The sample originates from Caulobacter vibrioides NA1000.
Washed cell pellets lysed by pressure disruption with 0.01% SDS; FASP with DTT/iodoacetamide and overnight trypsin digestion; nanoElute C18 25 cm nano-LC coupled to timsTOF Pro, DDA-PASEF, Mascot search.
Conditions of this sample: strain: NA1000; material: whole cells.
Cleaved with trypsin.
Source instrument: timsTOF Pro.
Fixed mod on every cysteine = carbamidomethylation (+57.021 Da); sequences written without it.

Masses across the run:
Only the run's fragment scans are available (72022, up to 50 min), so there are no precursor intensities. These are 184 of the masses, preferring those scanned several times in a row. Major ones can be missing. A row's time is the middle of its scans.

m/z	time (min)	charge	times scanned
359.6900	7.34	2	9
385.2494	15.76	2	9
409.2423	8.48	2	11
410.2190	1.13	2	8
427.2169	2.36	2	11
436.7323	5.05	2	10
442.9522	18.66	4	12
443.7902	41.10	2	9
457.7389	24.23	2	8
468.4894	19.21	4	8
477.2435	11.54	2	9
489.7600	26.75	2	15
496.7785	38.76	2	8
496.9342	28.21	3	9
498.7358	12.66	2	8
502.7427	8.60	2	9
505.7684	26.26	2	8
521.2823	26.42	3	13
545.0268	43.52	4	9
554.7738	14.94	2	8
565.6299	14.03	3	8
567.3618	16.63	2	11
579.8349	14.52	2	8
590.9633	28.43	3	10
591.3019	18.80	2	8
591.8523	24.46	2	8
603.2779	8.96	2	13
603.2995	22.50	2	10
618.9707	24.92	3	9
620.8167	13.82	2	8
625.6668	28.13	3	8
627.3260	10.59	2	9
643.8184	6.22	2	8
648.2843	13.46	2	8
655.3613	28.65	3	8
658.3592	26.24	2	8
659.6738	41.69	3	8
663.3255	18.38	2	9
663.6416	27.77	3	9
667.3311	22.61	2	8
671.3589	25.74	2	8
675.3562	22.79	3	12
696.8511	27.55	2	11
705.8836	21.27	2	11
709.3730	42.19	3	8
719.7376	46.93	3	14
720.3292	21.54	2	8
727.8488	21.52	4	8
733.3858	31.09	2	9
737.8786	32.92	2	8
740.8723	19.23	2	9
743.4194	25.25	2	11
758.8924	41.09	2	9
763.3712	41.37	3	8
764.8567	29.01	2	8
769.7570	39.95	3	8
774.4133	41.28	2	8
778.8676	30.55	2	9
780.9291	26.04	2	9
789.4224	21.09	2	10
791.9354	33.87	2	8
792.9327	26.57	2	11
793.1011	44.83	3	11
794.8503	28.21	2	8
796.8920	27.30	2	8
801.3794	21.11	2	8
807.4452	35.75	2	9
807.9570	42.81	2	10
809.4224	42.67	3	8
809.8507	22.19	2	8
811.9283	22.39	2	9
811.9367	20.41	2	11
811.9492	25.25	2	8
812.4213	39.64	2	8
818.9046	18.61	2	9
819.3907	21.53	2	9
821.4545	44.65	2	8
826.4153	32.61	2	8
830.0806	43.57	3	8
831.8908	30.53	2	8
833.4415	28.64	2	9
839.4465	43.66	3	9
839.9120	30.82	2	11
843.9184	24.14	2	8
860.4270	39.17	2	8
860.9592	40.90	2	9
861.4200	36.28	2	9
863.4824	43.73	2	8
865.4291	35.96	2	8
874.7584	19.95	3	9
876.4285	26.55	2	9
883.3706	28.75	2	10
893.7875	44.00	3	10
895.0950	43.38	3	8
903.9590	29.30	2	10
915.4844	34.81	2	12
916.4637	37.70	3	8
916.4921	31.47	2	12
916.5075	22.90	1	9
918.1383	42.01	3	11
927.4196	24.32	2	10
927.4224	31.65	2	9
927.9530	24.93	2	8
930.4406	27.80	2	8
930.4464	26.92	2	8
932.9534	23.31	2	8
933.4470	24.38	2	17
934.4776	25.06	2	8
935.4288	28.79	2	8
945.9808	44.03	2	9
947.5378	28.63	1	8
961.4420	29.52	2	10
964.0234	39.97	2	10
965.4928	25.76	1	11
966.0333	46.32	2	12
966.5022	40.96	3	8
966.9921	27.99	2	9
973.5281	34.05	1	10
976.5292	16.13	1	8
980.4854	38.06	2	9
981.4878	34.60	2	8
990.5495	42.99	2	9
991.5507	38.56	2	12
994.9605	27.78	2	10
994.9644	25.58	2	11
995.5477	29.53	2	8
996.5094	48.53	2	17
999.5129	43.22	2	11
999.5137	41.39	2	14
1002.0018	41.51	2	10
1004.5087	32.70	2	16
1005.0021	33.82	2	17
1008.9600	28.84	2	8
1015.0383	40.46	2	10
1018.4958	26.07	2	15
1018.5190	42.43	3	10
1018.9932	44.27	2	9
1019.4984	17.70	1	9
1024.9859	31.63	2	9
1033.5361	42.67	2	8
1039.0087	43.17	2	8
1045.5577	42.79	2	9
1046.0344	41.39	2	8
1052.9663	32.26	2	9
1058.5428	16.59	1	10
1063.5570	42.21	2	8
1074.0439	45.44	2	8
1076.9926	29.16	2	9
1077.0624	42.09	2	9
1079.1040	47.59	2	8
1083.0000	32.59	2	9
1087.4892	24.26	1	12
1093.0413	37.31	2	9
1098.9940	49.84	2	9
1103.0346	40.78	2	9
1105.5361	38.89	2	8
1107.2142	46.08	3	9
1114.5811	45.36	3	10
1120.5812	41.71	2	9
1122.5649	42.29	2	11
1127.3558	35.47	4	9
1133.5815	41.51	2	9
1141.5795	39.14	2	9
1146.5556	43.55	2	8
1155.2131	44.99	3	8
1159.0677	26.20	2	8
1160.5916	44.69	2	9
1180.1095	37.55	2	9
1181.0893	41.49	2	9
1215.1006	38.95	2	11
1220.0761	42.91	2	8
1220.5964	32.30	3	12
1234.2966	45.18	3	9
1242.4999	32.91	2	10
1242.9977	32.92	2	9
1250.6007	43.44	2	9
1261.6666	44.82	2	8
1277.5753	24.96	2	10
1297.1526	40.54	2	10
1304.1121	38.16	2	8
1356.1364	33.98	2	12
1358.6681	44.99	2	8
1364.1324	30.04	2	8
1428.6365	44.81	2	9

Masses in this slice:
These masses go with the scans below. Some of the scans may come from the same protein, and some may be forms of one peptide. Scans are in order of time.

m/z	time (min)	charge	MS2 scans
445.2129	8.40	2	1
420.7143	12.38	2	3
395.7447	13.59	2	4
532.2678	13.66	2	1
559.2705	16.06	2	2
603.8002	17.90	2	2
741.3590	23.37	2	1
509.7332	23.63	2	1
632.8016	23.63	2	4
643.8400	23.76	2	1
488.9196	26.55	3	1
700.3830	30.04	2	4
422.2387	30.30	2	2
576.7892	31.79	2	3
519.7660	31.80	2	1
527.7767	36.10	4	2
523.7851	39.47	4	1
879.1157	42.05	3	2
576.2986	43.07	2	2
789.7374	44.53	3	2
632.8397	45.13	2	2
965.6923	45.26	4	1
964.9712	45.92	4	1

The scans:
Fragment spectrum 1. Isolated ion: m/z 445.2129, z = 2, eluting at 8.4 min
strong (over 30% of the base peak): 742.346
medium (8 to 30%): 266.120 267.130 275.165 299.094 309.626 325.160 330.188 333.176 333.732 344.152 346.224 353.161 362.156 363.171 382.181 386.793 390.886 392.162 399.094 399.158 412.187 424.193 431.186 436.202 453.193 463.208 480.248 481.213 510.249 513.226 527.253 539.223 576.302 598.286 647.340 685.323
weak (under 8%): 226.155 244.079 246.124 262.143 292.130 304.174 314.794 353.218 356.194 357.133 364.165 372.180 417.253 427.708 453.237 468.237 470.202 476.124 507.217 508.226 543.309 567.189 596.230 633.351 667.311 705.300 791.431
Assignments: 262.143: y2, 292.130: b3, 333.176: y3, 363.171: b4, 436.202: parent-H2O²⁺, 527.253: y5, 598.286: y6, 667.311: y7-H2O, 685.323: y7, 742.346: y8
Peptide: FGSAGHADK (firm)
From: Fructose-1,6-bisphosphate aldolase (CCNA_03360, A0A0H3CBD8)

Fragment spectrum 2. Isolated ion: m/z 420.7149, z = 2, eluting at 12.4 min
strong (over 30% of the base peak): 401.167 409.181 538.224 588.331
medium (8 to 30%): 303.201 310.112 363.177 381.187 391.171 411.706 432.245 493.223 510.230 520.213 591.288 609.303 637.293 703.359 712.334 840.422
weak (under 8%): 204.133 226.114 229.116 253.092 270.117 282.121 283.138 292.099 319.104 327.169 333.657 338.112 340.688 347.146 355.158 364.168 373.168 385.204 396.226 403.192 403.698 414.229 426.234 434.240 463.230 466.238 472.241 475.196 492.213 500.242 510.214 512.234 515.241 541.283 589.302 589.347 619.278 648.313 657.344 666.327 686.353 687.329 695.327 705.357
Assignments: 204.133: y2, 229.116: VE internal, 253.092: b2, 282.121: a3, 292.099: b3-H2O, 303.201: y3, 310.112: b3, 381.187: a4, 385.204: GVEV internal, 391.171: b4-H2O, 401.167: N(+0.98)GVE internal, 409.181: b4, 411.706: parent-H2O²⁺, 414.229: y4-H2O, 432.245: y4, 510.230: a5, 520.213: b5-H2O, 538.224: b5, 588.331: y6, 619.278: b6-H2O, 637.293: b6, 703.359: y7, 840.422: parent
Peptide: HN(+0.98)GVEVGK (firm)
From: DUF1993 domain-containing protein (CCNA_03769, A0A0H3CD32)

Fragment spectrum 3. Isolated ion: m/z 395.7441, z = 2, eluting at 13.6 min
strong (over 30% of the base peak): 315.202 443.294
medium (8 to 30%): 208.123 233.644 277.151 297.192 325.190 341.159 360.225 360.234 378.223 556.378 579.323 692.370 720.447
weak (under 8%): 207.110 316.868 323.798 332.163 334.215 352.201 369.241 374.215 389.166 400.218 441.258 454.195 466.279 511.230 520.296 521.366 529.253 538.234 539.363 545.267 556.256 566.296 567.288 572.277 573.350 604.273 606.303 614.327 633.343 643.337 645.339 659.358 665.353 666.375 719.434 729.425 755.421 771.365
Assignments: 207.110: a2, 297.192: y3-H2O, 315.202: y3, 360.225: y6²⁺, 443.294: y4, 539.363: y5-NH3, 556.378: y5, 573.350: b5, 719.434: y6
Peptide: AYLKPAK (firm)
From: Fructose-1,6-bisphosphate aldolase (CCNA_03360, A0A0H3CBD8)

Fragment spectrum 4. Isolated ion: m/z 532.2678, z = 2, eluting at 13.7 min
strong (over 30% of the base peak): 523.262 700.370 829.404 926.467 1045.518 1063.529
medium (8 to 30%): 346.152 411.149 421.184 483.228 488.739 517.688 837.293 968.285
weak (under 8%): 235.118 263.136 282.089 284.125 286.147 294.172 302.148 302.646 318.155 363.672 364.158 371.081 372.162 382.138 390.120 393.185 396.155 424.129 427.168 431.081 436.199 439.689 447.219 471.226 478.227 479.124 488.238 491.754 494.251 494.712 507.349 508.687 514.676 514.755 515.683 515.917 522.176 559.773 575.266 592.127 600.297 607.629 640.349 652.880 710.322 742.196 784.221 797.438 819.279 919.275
Assignments: 235.118: b2, 284.125: PEG internal, 346.152: b3-H2O, 364.158: b3, 393.185: a4, 421.184: b4, 436.199: b9-H2O²⁺, 523.262: parent-H2O²⁺, 700.370: y7, 829.404: y8, 926.467: y9, 1063.529: parent
Peptide: HPEGPGSNIR (firm)
From: Formylglycine-generating sulfatase (CCNA_01231, A0A0H3C7M5)

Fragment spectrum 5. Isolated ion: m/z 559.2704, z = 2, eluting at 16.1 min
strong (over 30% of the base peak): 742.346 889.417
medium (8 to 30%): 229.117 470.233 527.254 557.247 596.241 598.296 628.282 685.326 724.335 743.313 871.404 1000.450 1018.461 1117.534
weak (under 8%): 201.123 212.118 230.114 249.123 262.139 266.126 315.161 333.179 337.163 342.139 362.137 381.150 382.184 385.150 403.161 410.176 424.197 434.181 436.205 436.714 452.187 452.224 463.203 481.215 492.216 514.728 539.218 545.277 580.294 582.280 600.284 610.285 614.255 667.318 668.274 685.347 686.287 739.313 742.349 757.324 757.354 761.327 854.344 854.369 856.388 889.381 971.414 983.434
Compared with scan 1, the neutral mass is about 228.12 Da heavier. Shared peaks include that scan's y2, y3, y5, y6, y7 and y8.
Assignments: 201.123: a2, 229.117: b2, 262.139: y2, 266.126: AGH internal, 315.161: y3-H2O, 333.179: y3, 337.163: AGHA internal, 381.150: GHAD internal, 436.205: y9-H2O²⁺, 452.224: y4-H2O, 470.233: y4, 527.254: y5, 580.294: y6-H2O, 598.296: y6, 667.318: y7-H2O, 685.326: y7, 724.335: y8-H2O, 742.349: y8, 856.388: b9, 871.404: y9-H2O, 889.417: y9, 971.414: b10, 1000.450: y10-H2O, 1018.461: y10
Peptide: VEFGSAGHADK (good)
From: Fructose-1,6-bisphosphate aldolase (CCNA_03360, A0A0H3CBD8)

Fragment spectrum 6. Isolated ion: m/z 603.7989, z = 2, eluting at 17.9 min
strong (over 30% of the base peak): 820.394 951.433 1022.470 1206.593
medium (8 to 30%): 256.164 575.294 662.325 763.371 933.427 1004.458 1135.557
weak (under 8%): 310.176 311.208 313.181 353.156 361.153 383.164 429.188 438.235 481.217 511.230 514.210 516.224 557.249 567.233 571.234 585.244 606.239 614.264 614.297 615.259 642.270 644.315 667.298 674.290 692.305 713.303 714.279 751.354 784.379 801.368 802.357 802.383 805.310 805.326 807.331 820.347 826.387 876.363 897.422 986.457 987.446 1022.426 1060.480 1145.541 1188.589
Assignments: 256.164: b3, 310.176: y2, 353.156: SHGA internal, 361.153: AMGT internal, 383.164: GTSH internal, 429.188: HGAY internal, 438.235: y4, 575.294: y5, 614.297: b7-H2O, 644.315: y6-H2O, 662.325: y6, 751.354: b8-H2O, 763.371: y7, 802.383: y8-H2O, 820.394: y8, 826.387: b9, 897.422: b10, 933.427: y9-H2O, 951.433: y9, 1004.458: y10-H2O, 1022.470: y10, 1060.480: b11, 1135.557: y11, 1206.593: parent
Peptide: AIAMGTSHGAYK (firm)
From: Fructose-1,6-bisphosphate aldolase (CCNA_03360, A0A0H3CBD8)

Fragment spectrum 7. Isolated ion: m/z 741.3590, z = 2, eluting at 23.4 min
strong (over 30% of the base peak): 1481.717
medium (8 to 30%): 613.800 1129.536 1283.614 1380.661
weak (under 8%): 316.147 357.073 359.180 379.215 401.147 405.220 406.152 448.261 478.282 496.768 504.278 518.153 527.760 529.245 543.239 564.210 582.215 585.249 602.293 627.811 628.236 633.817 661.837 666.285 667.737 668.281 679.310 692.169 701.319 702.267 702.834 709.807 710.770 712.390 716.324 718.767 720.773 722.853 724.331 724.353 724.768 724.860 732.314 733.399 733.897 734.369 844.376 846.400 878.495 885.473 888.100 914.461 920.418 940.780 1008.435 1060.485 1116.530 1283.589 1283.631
Assignments: 379.215: y3, 478.282: y4, 613.800: y12²⁺, 1129.536: y11, 1283.614: y13, 1380.661: y14, 1481.717: parent
Peptide: TPGPPDSGASHVGFR (good)
From: Formylglycine-generating sulfatase (CCNA_01231, A0A0H3C7M5)

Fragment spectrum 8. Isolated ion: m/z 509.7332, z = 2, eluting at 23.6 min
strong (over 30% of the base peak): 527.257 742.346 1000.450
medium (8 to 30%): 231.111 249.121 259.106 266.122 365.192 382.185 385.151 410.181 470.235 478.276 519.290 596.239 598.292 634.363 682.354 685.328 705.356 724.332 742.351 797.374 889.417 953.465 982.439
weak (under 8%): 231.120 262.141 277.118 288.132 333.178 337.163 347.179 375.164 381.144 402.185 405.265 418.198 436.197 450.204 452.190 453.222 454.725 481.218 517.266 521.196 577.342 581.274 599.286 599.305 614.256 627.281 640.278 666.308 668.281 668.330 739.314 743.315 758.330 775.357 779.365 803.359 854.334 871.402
Against scan 5, this peptide measures about 99.07 Da lighter. Recurring here: that scan's y2, y3, y4, y5, y6, y7, y8 and y9.
Assignments: 249.121: a2, 259.106: b2-H2O, 262.141: y2, 277.118: b2, 333.178: y3, 337.163: AGHA internal, 470.235: y4, 527.257: y5, 581.274: y6-NH3, 598.292: y6, 668.281: b7-H2O, 685.328: y7, 724.332: y8-H2O, 739.314: b8-H2O, 742.346: y8, 854.334: b9-H2O, 871.402: y9-H2O, 889.417: y9
Peptide: EFGSAGHADK (firm)
From: Fructose-1,6-bisphosphate aldolase (CCNA_03360, A0A0H3CBD8)

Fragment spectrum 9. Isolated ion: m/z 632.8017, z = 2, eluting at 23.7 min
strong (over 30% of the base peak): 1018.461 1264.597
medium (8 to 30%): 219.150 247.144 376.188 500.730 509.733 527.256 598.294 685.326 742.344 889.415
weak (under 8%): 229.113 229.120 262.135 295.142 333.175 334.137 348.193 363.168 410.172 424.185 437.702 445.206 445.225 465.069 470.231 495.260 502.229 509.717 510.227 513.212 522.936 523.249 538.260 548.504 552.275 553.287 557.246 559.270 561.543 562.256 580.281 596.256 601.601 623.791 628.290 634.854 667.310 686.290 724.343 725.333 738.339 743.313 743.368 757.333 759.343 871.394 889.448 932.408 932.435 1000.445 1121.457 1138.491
Compared with scan 5, this peptide measures about 147.06 Da heavier. Shared peaks include that scan's y3, y4, y5, y6, y7, y8, y9 and y10. Shifted by that mass: scan 5's b2 to 376.188 (b3 here).
Assignments: 219.150: a2, 229.120: VE internal, 247.144: b2, 262.135: y2, 333.175: y3, 334.137: EFG internal, 348.193: a3, 363.168: y8-NH3²⁺, 376.188: b3, 445.206: y9²⁺, 470.231: y4, 495.260: a4, 500.730: y10-H2O²⁺, 502.229: b10²⁺, 509.733: y10²⁺, 510.227: y5-NH3, 523.249: b4, 527.256: y5, 559.270: y11²⁺, 562.256: b5-H2O, 580.281: b5, 598.294: y6, 623.791: parent-H2O²⁺, 667.310: b6, 685.326: y7, 724.343: y8-H2O, 725.333: y8-NH3, 738.339: b7, 742.344: y8, 871.394: y9-H2O, 889.415: y9, 932.435: b9, 1000.445: y10-H2O, 1018.461: y10, 1264.597: parent
Peptide: FVEFGSAGHADK (firm)
From: Fructose-1,6-bisphosphate aldolase (CCNA_03360, A0A0H3CBD8)

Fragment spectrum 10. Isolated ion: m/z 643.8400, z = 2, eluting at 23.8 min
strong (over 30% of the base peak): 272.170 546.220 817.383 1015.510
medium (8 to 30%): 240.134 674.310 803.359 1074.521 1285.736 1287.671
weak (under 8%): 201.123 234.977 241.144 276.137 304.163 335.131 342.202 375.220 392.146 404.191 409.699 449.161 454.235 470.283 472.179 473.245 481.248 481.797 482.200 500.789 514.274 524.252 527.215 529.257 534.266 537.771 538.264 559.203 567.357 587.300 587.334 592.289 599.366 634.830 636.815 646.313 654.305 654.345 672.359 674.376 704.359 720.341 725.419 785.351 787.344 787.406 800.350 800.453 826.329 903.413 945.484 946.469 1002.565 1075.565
Assignments: 272.170: y2, 342.202: b3, 392.146: EFD internal, 473.245: y8²⁺, 529.257: y9-NH3²⁺, 534.266: y4, 537.771: y9²⁺, 546.220: PGEFD internal, 567.357: b5, 587.300: y10²⁺, 634.830: parent-H2O²⁺, 720.341: y6, 800.350: y7-NH3, 817.383: y7, 945.484: y8, 1015.510: b9, 1074.521: y9
Peptide: LVEKPGEFDPR (firm)
From: Fructose-1,6-bisphosphate aldolase (CCNA_03360, A0A0H3CBD8)

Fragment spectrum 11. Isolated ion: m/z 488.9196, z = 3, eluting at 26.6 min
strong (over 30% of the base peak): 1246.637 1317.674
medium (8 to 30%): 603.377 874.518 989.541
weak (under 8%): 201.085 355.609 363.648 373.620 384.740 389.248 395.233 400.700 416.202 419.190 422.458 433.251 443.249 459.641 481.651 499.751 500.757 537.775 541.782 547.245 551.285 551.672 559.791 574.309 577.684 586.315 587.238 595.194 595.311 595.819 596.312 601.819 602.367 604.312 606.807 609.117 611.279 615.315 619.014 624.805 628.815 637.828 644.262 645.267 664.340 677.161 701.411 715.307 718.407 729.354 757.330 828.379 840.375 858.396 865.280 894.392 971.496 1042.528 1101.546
Assignments: 201.085: AE internal, 389.248: y3, 443.249: DITL internal, 551.285: y9-NH3²⁺, 559.791: y9²⁺, 586.315: y10-H2O²⁺, 595.311: y10²⁺, 603.377: y5, 615.315: y11-NH3²⁺, 718.407: y6, 874.518: y7, 989.541: y8, 1101.546: y9-NH3, 1246.637: y11, 1317.674: y12
Peptide: FAGAEDRDITLTR (firm)
From: DUF1993 domain-containing protein (CCNA_03769, A0A0H3CD32)

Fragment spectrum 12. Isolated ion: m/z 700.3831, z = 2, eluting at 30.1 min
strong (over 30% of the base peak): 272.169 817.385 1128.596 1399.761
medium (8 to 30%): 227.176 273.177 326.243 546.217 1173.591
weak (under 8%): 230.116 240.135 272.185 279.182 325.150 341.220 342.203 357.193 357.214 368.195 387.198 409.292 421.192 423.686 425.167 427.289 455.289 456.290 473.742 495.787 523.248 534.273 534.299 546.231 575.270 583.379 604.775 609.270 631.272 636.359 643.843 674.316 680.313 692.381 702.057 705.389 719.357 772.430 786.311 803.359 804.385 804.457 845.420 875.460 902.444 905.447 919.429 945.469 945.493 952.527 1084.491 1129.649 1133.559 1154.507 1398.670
Against scan 10, the neutral mass is about 113.09 Da heavier. The peaks in common include scan 10's y2, y4, y7 and y8. Moved by the same mass, divided by the ion's charge: that scan's b3 to 455.289 (b4 here), b9 to 1128.596 (b10 here), y10²⁺ to 643.843 (y11²⁺ here).
Assignments: 227.176: b2, 272.169: y2, 326.243: b3, 342.203: LVE internal, 357.214: VEK internal, 387.198: y3, 427.289: a4, 455.289: b4, 534.273: y4, 546.217: PGEFD internal, 583.379: b5, 643.843: y11²⁺, 817.385: y7, 945.469: y8, 1128.596: b10, 1173.591: y10, 1399.761: parent
Peptide: LLVEKPGEFDPR (firm)
From: Fructose-1,6-bisphosphate aldolase (CCNA_03360, A0A0H3CBD8)

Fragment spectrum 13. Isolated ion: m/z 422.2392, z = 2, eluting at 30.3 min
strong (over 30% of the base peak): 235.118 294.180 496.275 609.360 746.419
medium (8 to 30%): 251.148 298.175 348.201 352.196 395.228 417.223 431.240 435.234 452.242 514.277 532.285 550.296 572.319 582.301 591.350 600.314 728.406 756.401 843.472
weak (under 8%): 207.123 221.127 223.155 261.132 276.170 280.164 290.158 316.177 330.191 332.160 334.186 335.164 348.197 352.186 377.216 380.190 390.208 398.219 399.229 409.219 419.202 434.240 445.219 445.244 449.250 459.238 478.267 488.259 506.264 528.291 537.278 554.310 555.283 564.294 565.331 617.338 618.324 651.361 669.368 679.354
Assignments: none made
Peptide: none found

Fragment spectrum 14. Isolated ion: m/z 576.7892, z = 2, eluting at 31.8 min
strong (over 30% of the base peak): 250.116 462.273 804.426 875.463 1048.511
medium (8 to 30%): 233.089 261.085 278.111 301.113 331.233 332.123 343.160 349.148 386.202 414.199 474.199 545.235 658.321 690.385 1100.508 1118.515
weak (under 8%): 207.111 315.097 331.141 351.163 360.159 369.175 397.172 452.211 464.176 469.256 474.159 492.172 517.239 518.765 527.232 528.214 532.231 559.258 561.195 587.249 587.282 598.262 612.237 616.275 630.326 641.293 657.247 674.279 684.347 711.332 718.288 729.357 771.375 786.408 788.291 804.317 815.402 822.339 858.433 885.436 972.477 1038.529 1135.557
Assignments: 250.116: a2, 261.085: b2-NH3, 278.111: b2, 301.113: AND internal, 331.141: b3-H2O, 331.233: y3, 332.123: b3-NH3, 343.160: NDI internal, 349.148: b3, 360.159: DIM internal, 414.199: ANDI internal, 462.273: y4, 464.176: YAND internal, 474.199: NDIM internal, 561.195: b5-NH3, 674.279: b6-NH3, 690.385: y6, 786.408: y7-H2O, 804.426: y7, 822.339: b7, 858.433: y8-NH3, 875.463: y8, 1038.529: y9
Peptide: NYANDIMLAK (firm)
From: Fructose-1,6-bisphosphate aldolase (CCNA_03360, A0A0H3CBD8)

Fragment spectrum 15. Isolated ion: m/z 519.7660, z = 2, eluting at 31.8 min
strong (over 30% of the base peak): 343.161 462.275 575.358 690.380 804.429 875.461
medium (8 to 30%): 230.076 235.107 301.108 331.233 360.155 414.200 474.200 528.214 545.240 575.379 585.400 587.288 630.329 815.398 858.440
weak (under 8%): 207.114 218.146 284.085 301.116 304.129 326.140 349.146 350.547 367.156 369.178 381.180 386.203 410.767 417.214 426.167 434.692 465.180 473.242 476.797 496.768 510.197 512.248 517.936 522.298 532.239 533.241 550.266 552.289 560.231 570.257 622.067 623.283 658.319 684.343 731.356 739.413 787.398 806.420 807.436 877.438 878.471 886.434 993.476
Relative to scan 14, this peptide measures about 114.05 Da lighter. Recurring here: scan 14's y3, y4, y6, y7 and y8. Moved by the same mass: that scan's b3 to 235.107 (b2 here).
Assignments: 207.114: a2, 218.146: y2, 230.076: ND internal, 235.107: b2, 301.116: AND internal, 331.233: y3, 343.161: NDI internal, 349.146: b3, 360.155: DIM internal, 414.200: ANDI internal, 462.275: y4, 473.242: DIML internal, 474.200: NDIM internal, 560.231: b5-NH3, 575.358: y5, 690.380: y6, 787.398: y7-NH3, 804.429: y7, 858.440: y8-NH3, 875.461: y8
Peptide: YANDIMLAK (firm)
From: Fructose-1,6-bisphosphate aldolase (CCNA_03360, A0A0H3CBD8)

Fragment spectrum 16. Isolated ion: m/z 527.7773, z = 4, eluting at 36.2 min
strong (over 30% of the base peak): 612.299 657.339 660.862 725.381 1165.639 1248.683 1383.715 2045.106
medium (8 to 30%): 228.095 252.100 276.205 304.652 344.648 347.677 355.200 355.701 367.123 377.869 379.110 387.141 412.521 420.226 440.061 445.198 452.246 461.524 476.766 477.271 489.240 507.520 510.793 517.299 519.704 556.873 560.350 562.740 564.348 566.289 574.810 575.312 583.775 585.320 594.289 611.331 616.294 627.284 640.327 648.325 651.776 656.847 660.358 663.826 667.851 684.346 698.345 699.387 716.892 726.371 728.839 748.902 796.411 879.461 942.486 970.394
Assignments: 355.701: y5²⁺, 420.226: y6²⁺, 476.766: y7²⁺, 517.299: y8-H2O²⁺, 574.810: y9-NH3²⁺, 575.312: y9-NH3²⁺ 13C, 594.289: b6-H2O, 612.299: b6, 648.325: y10-NH3²⁺, 656.847: y10²⁺, 725.381: b7, 748.902: y12²⁺, 796.411: b8, 1165.639: y9, 1248.683: y10-CH4SO, 1383.715: y11
Peptide: KPDGDVLAM(+15.99)NVIEEIHRR (good)
From: Fructose-1,6-bisphosphate aldolase (CCNA_03360, A0A0H3CBD8)

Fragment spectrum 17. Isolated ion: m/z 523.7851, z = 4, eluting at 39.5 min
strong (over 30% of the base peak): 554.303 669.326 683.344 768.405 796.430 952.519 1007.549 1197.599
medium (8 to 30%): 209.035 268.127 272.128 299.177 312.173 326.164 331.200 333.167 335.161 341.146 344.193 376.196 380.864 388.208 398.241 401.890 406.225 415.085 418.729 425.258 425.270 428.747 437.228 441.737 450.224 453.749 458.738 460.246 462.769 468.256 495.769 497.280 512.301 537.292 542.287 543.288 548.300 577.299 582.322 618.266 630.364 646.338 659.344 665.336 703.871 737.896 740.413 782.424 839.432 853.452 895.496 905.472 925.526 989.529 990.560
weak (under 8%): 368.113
Assignments: 299.177: y7³⁺, 312.173: y2, 326.164: b6-H2O²⁺, 333.167: y5-H2O²⁺, 376.196: b7-NH3²⁺, 380.864: y9³⁺, 425.258: y3, 468.256: b9-NH3²⁺, 497.280: b4, 542.287: b10²⁺, 554.303: b5, 665.336: y5-H2O, 669.326: b6, 683.344: y5, 703.871: y12-NH3²⁺, 768.405: b7, 796.430: y6, 895.496: y7, 952.519: b9, 1197.599: b11
Peptide: RKPDGDVLAMNVIEEIHR (good)
From: Fructose-1,6-bisphosphate aldolase (CCNA_03360, A0A0H3CBD8)

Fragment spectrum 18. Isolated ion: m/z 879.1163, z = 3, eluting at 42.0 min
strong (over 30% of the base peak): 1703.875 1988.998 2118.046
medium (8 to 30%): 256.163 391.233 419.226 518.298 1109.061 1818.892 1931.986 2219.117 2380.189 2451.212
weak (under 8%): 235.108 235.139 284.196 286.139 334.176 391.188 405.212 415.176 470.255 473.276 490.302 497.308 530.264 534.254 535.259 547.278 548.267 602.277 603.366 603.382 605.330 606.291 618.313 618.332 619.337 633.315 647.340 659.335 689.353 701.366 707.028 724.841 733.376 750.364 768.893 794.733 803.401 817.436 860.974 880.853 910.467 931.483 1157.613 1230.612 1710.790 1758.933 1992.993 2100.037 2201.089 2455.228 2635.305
Assignments: 235.108: AY internal, 256.163: b3, 286.139: VEG internal, 334.176: AYV internal, 391.233: a4, 419.226: b4, 473.276: y4-NH3, 490.302: y4, 518.298: b5, 603.382: y5, 647.340: b6, 659.335: y12²⁺, 817.436: b8, 1109.061: y21²⁺, 1703.875: y16, 1818.892: y17, 1931.986: y18, 1988.998: y19, 2100.037: y20-H2O, 2118.046: y20, 2380.189: y22, 2451.212: y23
Peptide: AIAYVEGLDPAAFAGAEDRDITLTR (good)
From: DUF1993 domain-containing protein (CCNA_03769, A0A0H3CD32)

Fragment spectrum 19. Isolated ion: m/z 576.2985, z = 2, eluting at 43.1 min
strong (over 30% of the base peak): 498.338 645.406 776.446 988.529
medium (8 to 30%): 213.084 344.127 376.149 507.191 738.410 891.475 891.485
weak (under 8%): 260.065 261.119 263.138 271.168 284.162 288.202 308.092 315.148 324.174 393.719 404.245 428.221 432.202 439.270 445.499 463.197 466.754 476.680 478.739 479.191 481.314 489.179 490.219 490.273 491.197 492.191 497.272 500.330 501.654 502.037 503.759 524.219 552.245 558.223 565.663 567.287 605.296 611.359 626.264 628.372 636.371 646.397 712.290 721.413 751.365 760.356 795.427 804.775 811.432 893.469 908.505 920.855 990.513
Assignments: 213.084: PD internal, 261.119: b2, 288.202: y2, 344.127: PDM internal, 376.149: b3, 479.191: a4, 481.314: y4-NH3, 489.179: b4-H2O, 491.197: PDMF internal, 498.338: y4, 507.191: b4, 567.287: parent-H2O²⁺, 628.372: y5-NH3, 645.406: y5, 776.446: y6, 891.475: y7, 988.529: y8
Peptide: YPDMFPLIR (firm)
From: DUF1993 domain-containing protein (CCNA_03769, A0A0H3CD32)

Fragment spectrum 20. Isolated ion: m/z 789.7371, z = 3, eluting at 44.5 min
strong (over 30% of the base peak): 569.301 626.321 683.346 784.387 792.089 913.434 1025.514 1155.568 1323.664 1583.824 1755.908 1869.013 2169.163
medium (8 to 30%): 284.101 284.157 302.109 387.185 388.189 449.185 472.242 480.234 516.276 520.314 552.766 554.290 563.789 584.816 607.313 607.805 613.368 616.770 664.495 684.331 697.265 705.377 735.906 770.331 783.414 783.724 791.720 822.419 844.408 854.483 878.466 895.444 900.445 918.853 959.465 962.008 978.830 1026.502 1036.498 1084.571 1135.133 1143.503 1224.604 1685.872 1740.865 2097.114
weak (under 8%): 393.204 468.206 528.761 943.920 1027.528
Assignments: 284.101: b2-H2O, 284.157: PVS internal, 302.109: b2, 449.185: b3, 480.234: b8²⁺, 528.761: b9²⁺, 554.290: y11-H2O²⁺, 569.301: y5, 626.321: y6, 683.346: y7, 783.414: b14-H2O²⁺, 783.724: parent-H2O³⁺, 784.387: y8, 895.444: y9-H2O, 913.434: y9, 959.465: b8, 1026.502: y10, 1155.568: b10, 1224.604: b11-H2O, 1323.664: b12-H2O, 1583.824: b14
Peptide: DWFKPGLDPVSVLETGGPPEAR (fair); DWFKPGLDPVSVIETGGPPEAR (speculative)
Mass alone cannot separate the I and L versions.
From: Formylglycine-generating sulfatase (CCNA_01231, A0A0H3C7M5)

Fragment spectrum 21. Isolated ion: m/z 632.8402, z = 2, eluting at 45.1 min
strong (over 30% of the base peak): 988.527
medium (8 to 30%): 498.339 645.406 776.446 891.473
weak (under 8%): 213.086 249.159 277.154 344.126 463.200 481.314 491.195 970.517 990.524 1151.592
Relative to scan 19, the neutral mass is about 113.08 Da heavier. The peaks in common include that scan's y4, y5, y6, y7 and y8.
Assignments: 213.086: PD internal, 249.159: a2, 277.154: b2, 344.126: PDM internal, 481.314: y4-NH3, 491.195: PDMF internal, 498.339: y4, 645.406: y5, 776.446: y6, 891.473: y7, 970.517: y8-H2O, 988.527: y8, 1151.592: y9
Peptide: LYPDMFPLIR (firm)
From: DUF1993 domain-containing protein (CCNA_03769, A0A0H3CD32)

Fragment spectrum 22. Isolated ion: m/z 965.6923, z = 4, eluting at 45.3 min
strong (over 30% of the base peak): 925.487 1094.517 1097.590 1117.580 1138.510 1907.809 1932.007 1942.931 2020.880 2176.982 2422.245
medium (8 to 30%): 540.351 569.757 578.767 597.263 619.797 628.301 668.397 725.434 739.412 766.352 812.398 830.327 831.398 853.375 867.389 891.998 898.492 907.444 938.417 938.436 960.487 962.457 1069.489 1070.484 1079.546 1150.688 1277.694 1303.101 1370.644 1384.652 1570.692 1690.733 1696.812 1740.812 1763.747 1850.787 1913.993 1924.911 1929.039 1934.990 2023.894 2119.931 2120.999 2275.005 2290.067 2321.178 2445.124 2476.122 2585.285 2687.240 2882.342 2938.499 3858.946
Assignments: 569.757: b11-H2O²⁺, 578.767: b11²⁺, 619.797: b12-NH3²⁺, 628.301: b12²⁺, 1069.489: b10, 1138.510: b11-H2O, 1303.101: y26²⁺, 1384.652: b13, 1570.692: b15, 1690.733: b34²⁺, 1740.812: b17, 1763.747: y17, 1850.787: y18, 1907.809: y19, 2020.880: y20, 2119.931: y21, 2176.982: y22, 2290.067: y23, 2476.122: y25, 2687.240: y27-NH3
Peptide: VVQMAHSCGVSVEGELGVLGSLETGMGEAEDGHGFEGK (good)
From: Fructose-1,6-bisphosphate aldolase (CCNA_03360, A0A0H3CBD8)
Likely interfering peptide: AGHVNYGIIPGVVYTSPEVATVGKTEDELKAEGVAYK/4 at m/z 966.25, with 925.487: b9, 1277.694: b13, 2321.178: y22, 2422.245: y23, 2585.285: y24

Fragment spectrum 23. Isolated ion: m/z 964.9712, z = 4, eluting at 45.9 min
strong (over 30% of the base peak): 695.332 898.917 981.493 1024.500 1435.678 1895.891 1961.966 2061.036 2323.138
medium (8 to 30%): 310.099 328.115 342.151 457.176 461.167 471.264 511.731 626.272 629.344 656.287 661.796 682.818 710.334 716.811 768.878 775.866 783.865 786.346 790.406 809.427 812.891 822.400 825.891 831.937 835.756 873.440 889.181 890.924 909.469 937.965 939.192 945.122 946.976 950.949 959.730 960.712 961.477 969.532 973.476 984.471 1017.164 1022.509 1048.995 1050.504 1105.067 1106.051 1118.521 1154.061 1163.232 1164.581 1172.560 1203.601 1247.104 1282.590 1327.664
Assignments: 328.115: DPD internal, 511.731: y10²⁺, 626.272: PDQAVD internal, 682.818: b12²⁺, 695.332: b6, 790.406: b7-H2O, 822.400: y17-H2O²⁺, 873.440: y18-NH3²⁺, 898.917: b16²⁺, 909.469: b8, 945.122: y28³⁺, 960.712: parent-NH3⁴⁺, 981.493: y20²⁺, 1017.164: y30³⁺, 1022.509: y21-NH3²⁺, 1024.500: b9, 1118.521: y11-NH3, 1247.104: y25²⁺, 1435.678: b13, 1895.891: b17, 1961.966: y20, 2061.036: y21, 2323.138: y23
Peptide: LSHDELLTDPDQAVDFVAQTGVDALAIAMGTSHGAYK (good)
From: Fructose-1,6-bisphosphate aldolase (CCNA_03360, A0A0H3CBD8)

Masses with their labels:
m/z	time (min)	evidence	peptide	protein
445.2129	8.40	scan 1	FGSAGHADK	Fructose-1,6-bisphosphate aldolase (A0A0H3CBD8)
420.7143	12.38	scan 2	HN(+0.98)GVEVGK	DUF1993 domain-containing protein (A0A0H3CD32)
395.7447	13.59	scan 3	AYLKPAK	Fructose-1,6-bisphosphate aldolase (A0A0H3CBD8)
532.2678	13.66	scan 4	HPEGPGSNIR	Formylglycine-generating sulfatase (A0A0H3C7M5)
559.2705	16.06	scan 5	VEFGSAGHADK	Fructose-1,6-bisphosphate aldolase (A0A0H3CBD8)
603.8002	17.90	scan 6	AIAMGTSHGAYK	Fructose-1,6-bisphosphate aldolase (A0A0H3CBD8)
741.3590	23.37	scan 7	TPGPPDSGASHVGFR	Formylglycine-generating sulfatase (A0A0H3C7M5)
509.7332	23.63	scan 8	EFGSAGHADK	Fructose-1,6-bisphosphate aldolase (A0A0H3CBD8)
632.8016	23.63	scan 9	FVEFGSAGHADK	Fructose-1,6-bisphosphate aldolase (A0A0H3CBD8)
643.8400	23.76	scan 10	LVEKPGEFDPR	Fructose-1,6-bisphosphate aldolase (A0A0H3CBD8)
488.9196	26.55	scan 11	FAGAEDRDITLTR	DUF1993 domain-containing protein (A0A0H3CD32)
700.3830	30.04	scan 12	LLVEKPGEFDPR	Fructose-1,6-bisphosphate aldolase (A0A0H3CBD8)
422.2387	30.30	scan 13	unassigned	-
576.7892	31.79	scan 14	NYANDIMLAK	Fructose-1,6-bisphosphate aldolase (A0A0H3CBD8)
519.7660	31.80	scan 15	YANDIMLAK	Fructose-1,6-bisphosphate aldolase (A0A0H3CBD8)
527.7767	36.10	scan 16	KPDGDVLAM(+15.99)NVIEEIHRR	Fructose-1,6-bisphosphate aldolase (A0A0H3CBD8)
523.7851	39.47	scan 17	RKPDGDVLAMNVIEEIHR	Fructose-1,6-bisphosphate aldolase (A0A0H3CBD8)
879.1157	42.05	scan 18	AIAYVEGLDPAAFAGAEDRDITLTR	DUF1993 domain-containing protein (A0A0H3CD32)
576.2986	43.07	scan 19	YPDMFPLIR	DUF1993 domain-containing protein (A0A0H3CD32)
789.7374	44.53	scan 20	DWFKPGLDPVSVLETGGPPEAR (I or L uncertain)	Formylglycine-generating sulfatase (A0A0H3C7M5)
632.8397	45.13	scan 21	LYPDMFPLIR	DUF1993 domain-containing protein (A0A0H3CD32)
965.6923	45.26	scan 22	VVQMAHSCGVSVEGELGVLGSLETGMGEAEDGHGFEGK	Fructose-1,6-bisphosphate aldolase (A0A0H3CBD8)
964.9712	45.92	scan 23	LSHDELLTDPDQAVDFVAQTGVDALAIAMGTSHGAYK	Fructose-1,6-bisphosphate aldolase (A0A0H3CBD8)

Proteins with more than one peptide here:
- Scans 1, 3, 5, 6, 8, 9, 10, 12, 14, 15, 16, 17, 22 and 23: 14 peptides of Fructose-1,6-bisphosphate aldolase (CCNA_03360, A0A0H3CBD8). These scans cover residues 55-64, 128-202, 205-223, 291-309 and 320-331 of its 363 residues.
- Scans 2, 11, 18, 19 and 21: 5 peptides of DUF1993 domain-containing protein (CCNA_03769, A0A0H3CD32). These scans cover residues 46-55, 96-120 and 154-161 of its 168 residues.
- Scans 4, 7 and 20: 3 peptides of Formylglycine-generating sulfatase (CCNA_01231, A0A0H3C7M5). These scans cover residues 146-155, 261-282 and 317-331 of its 338 residues.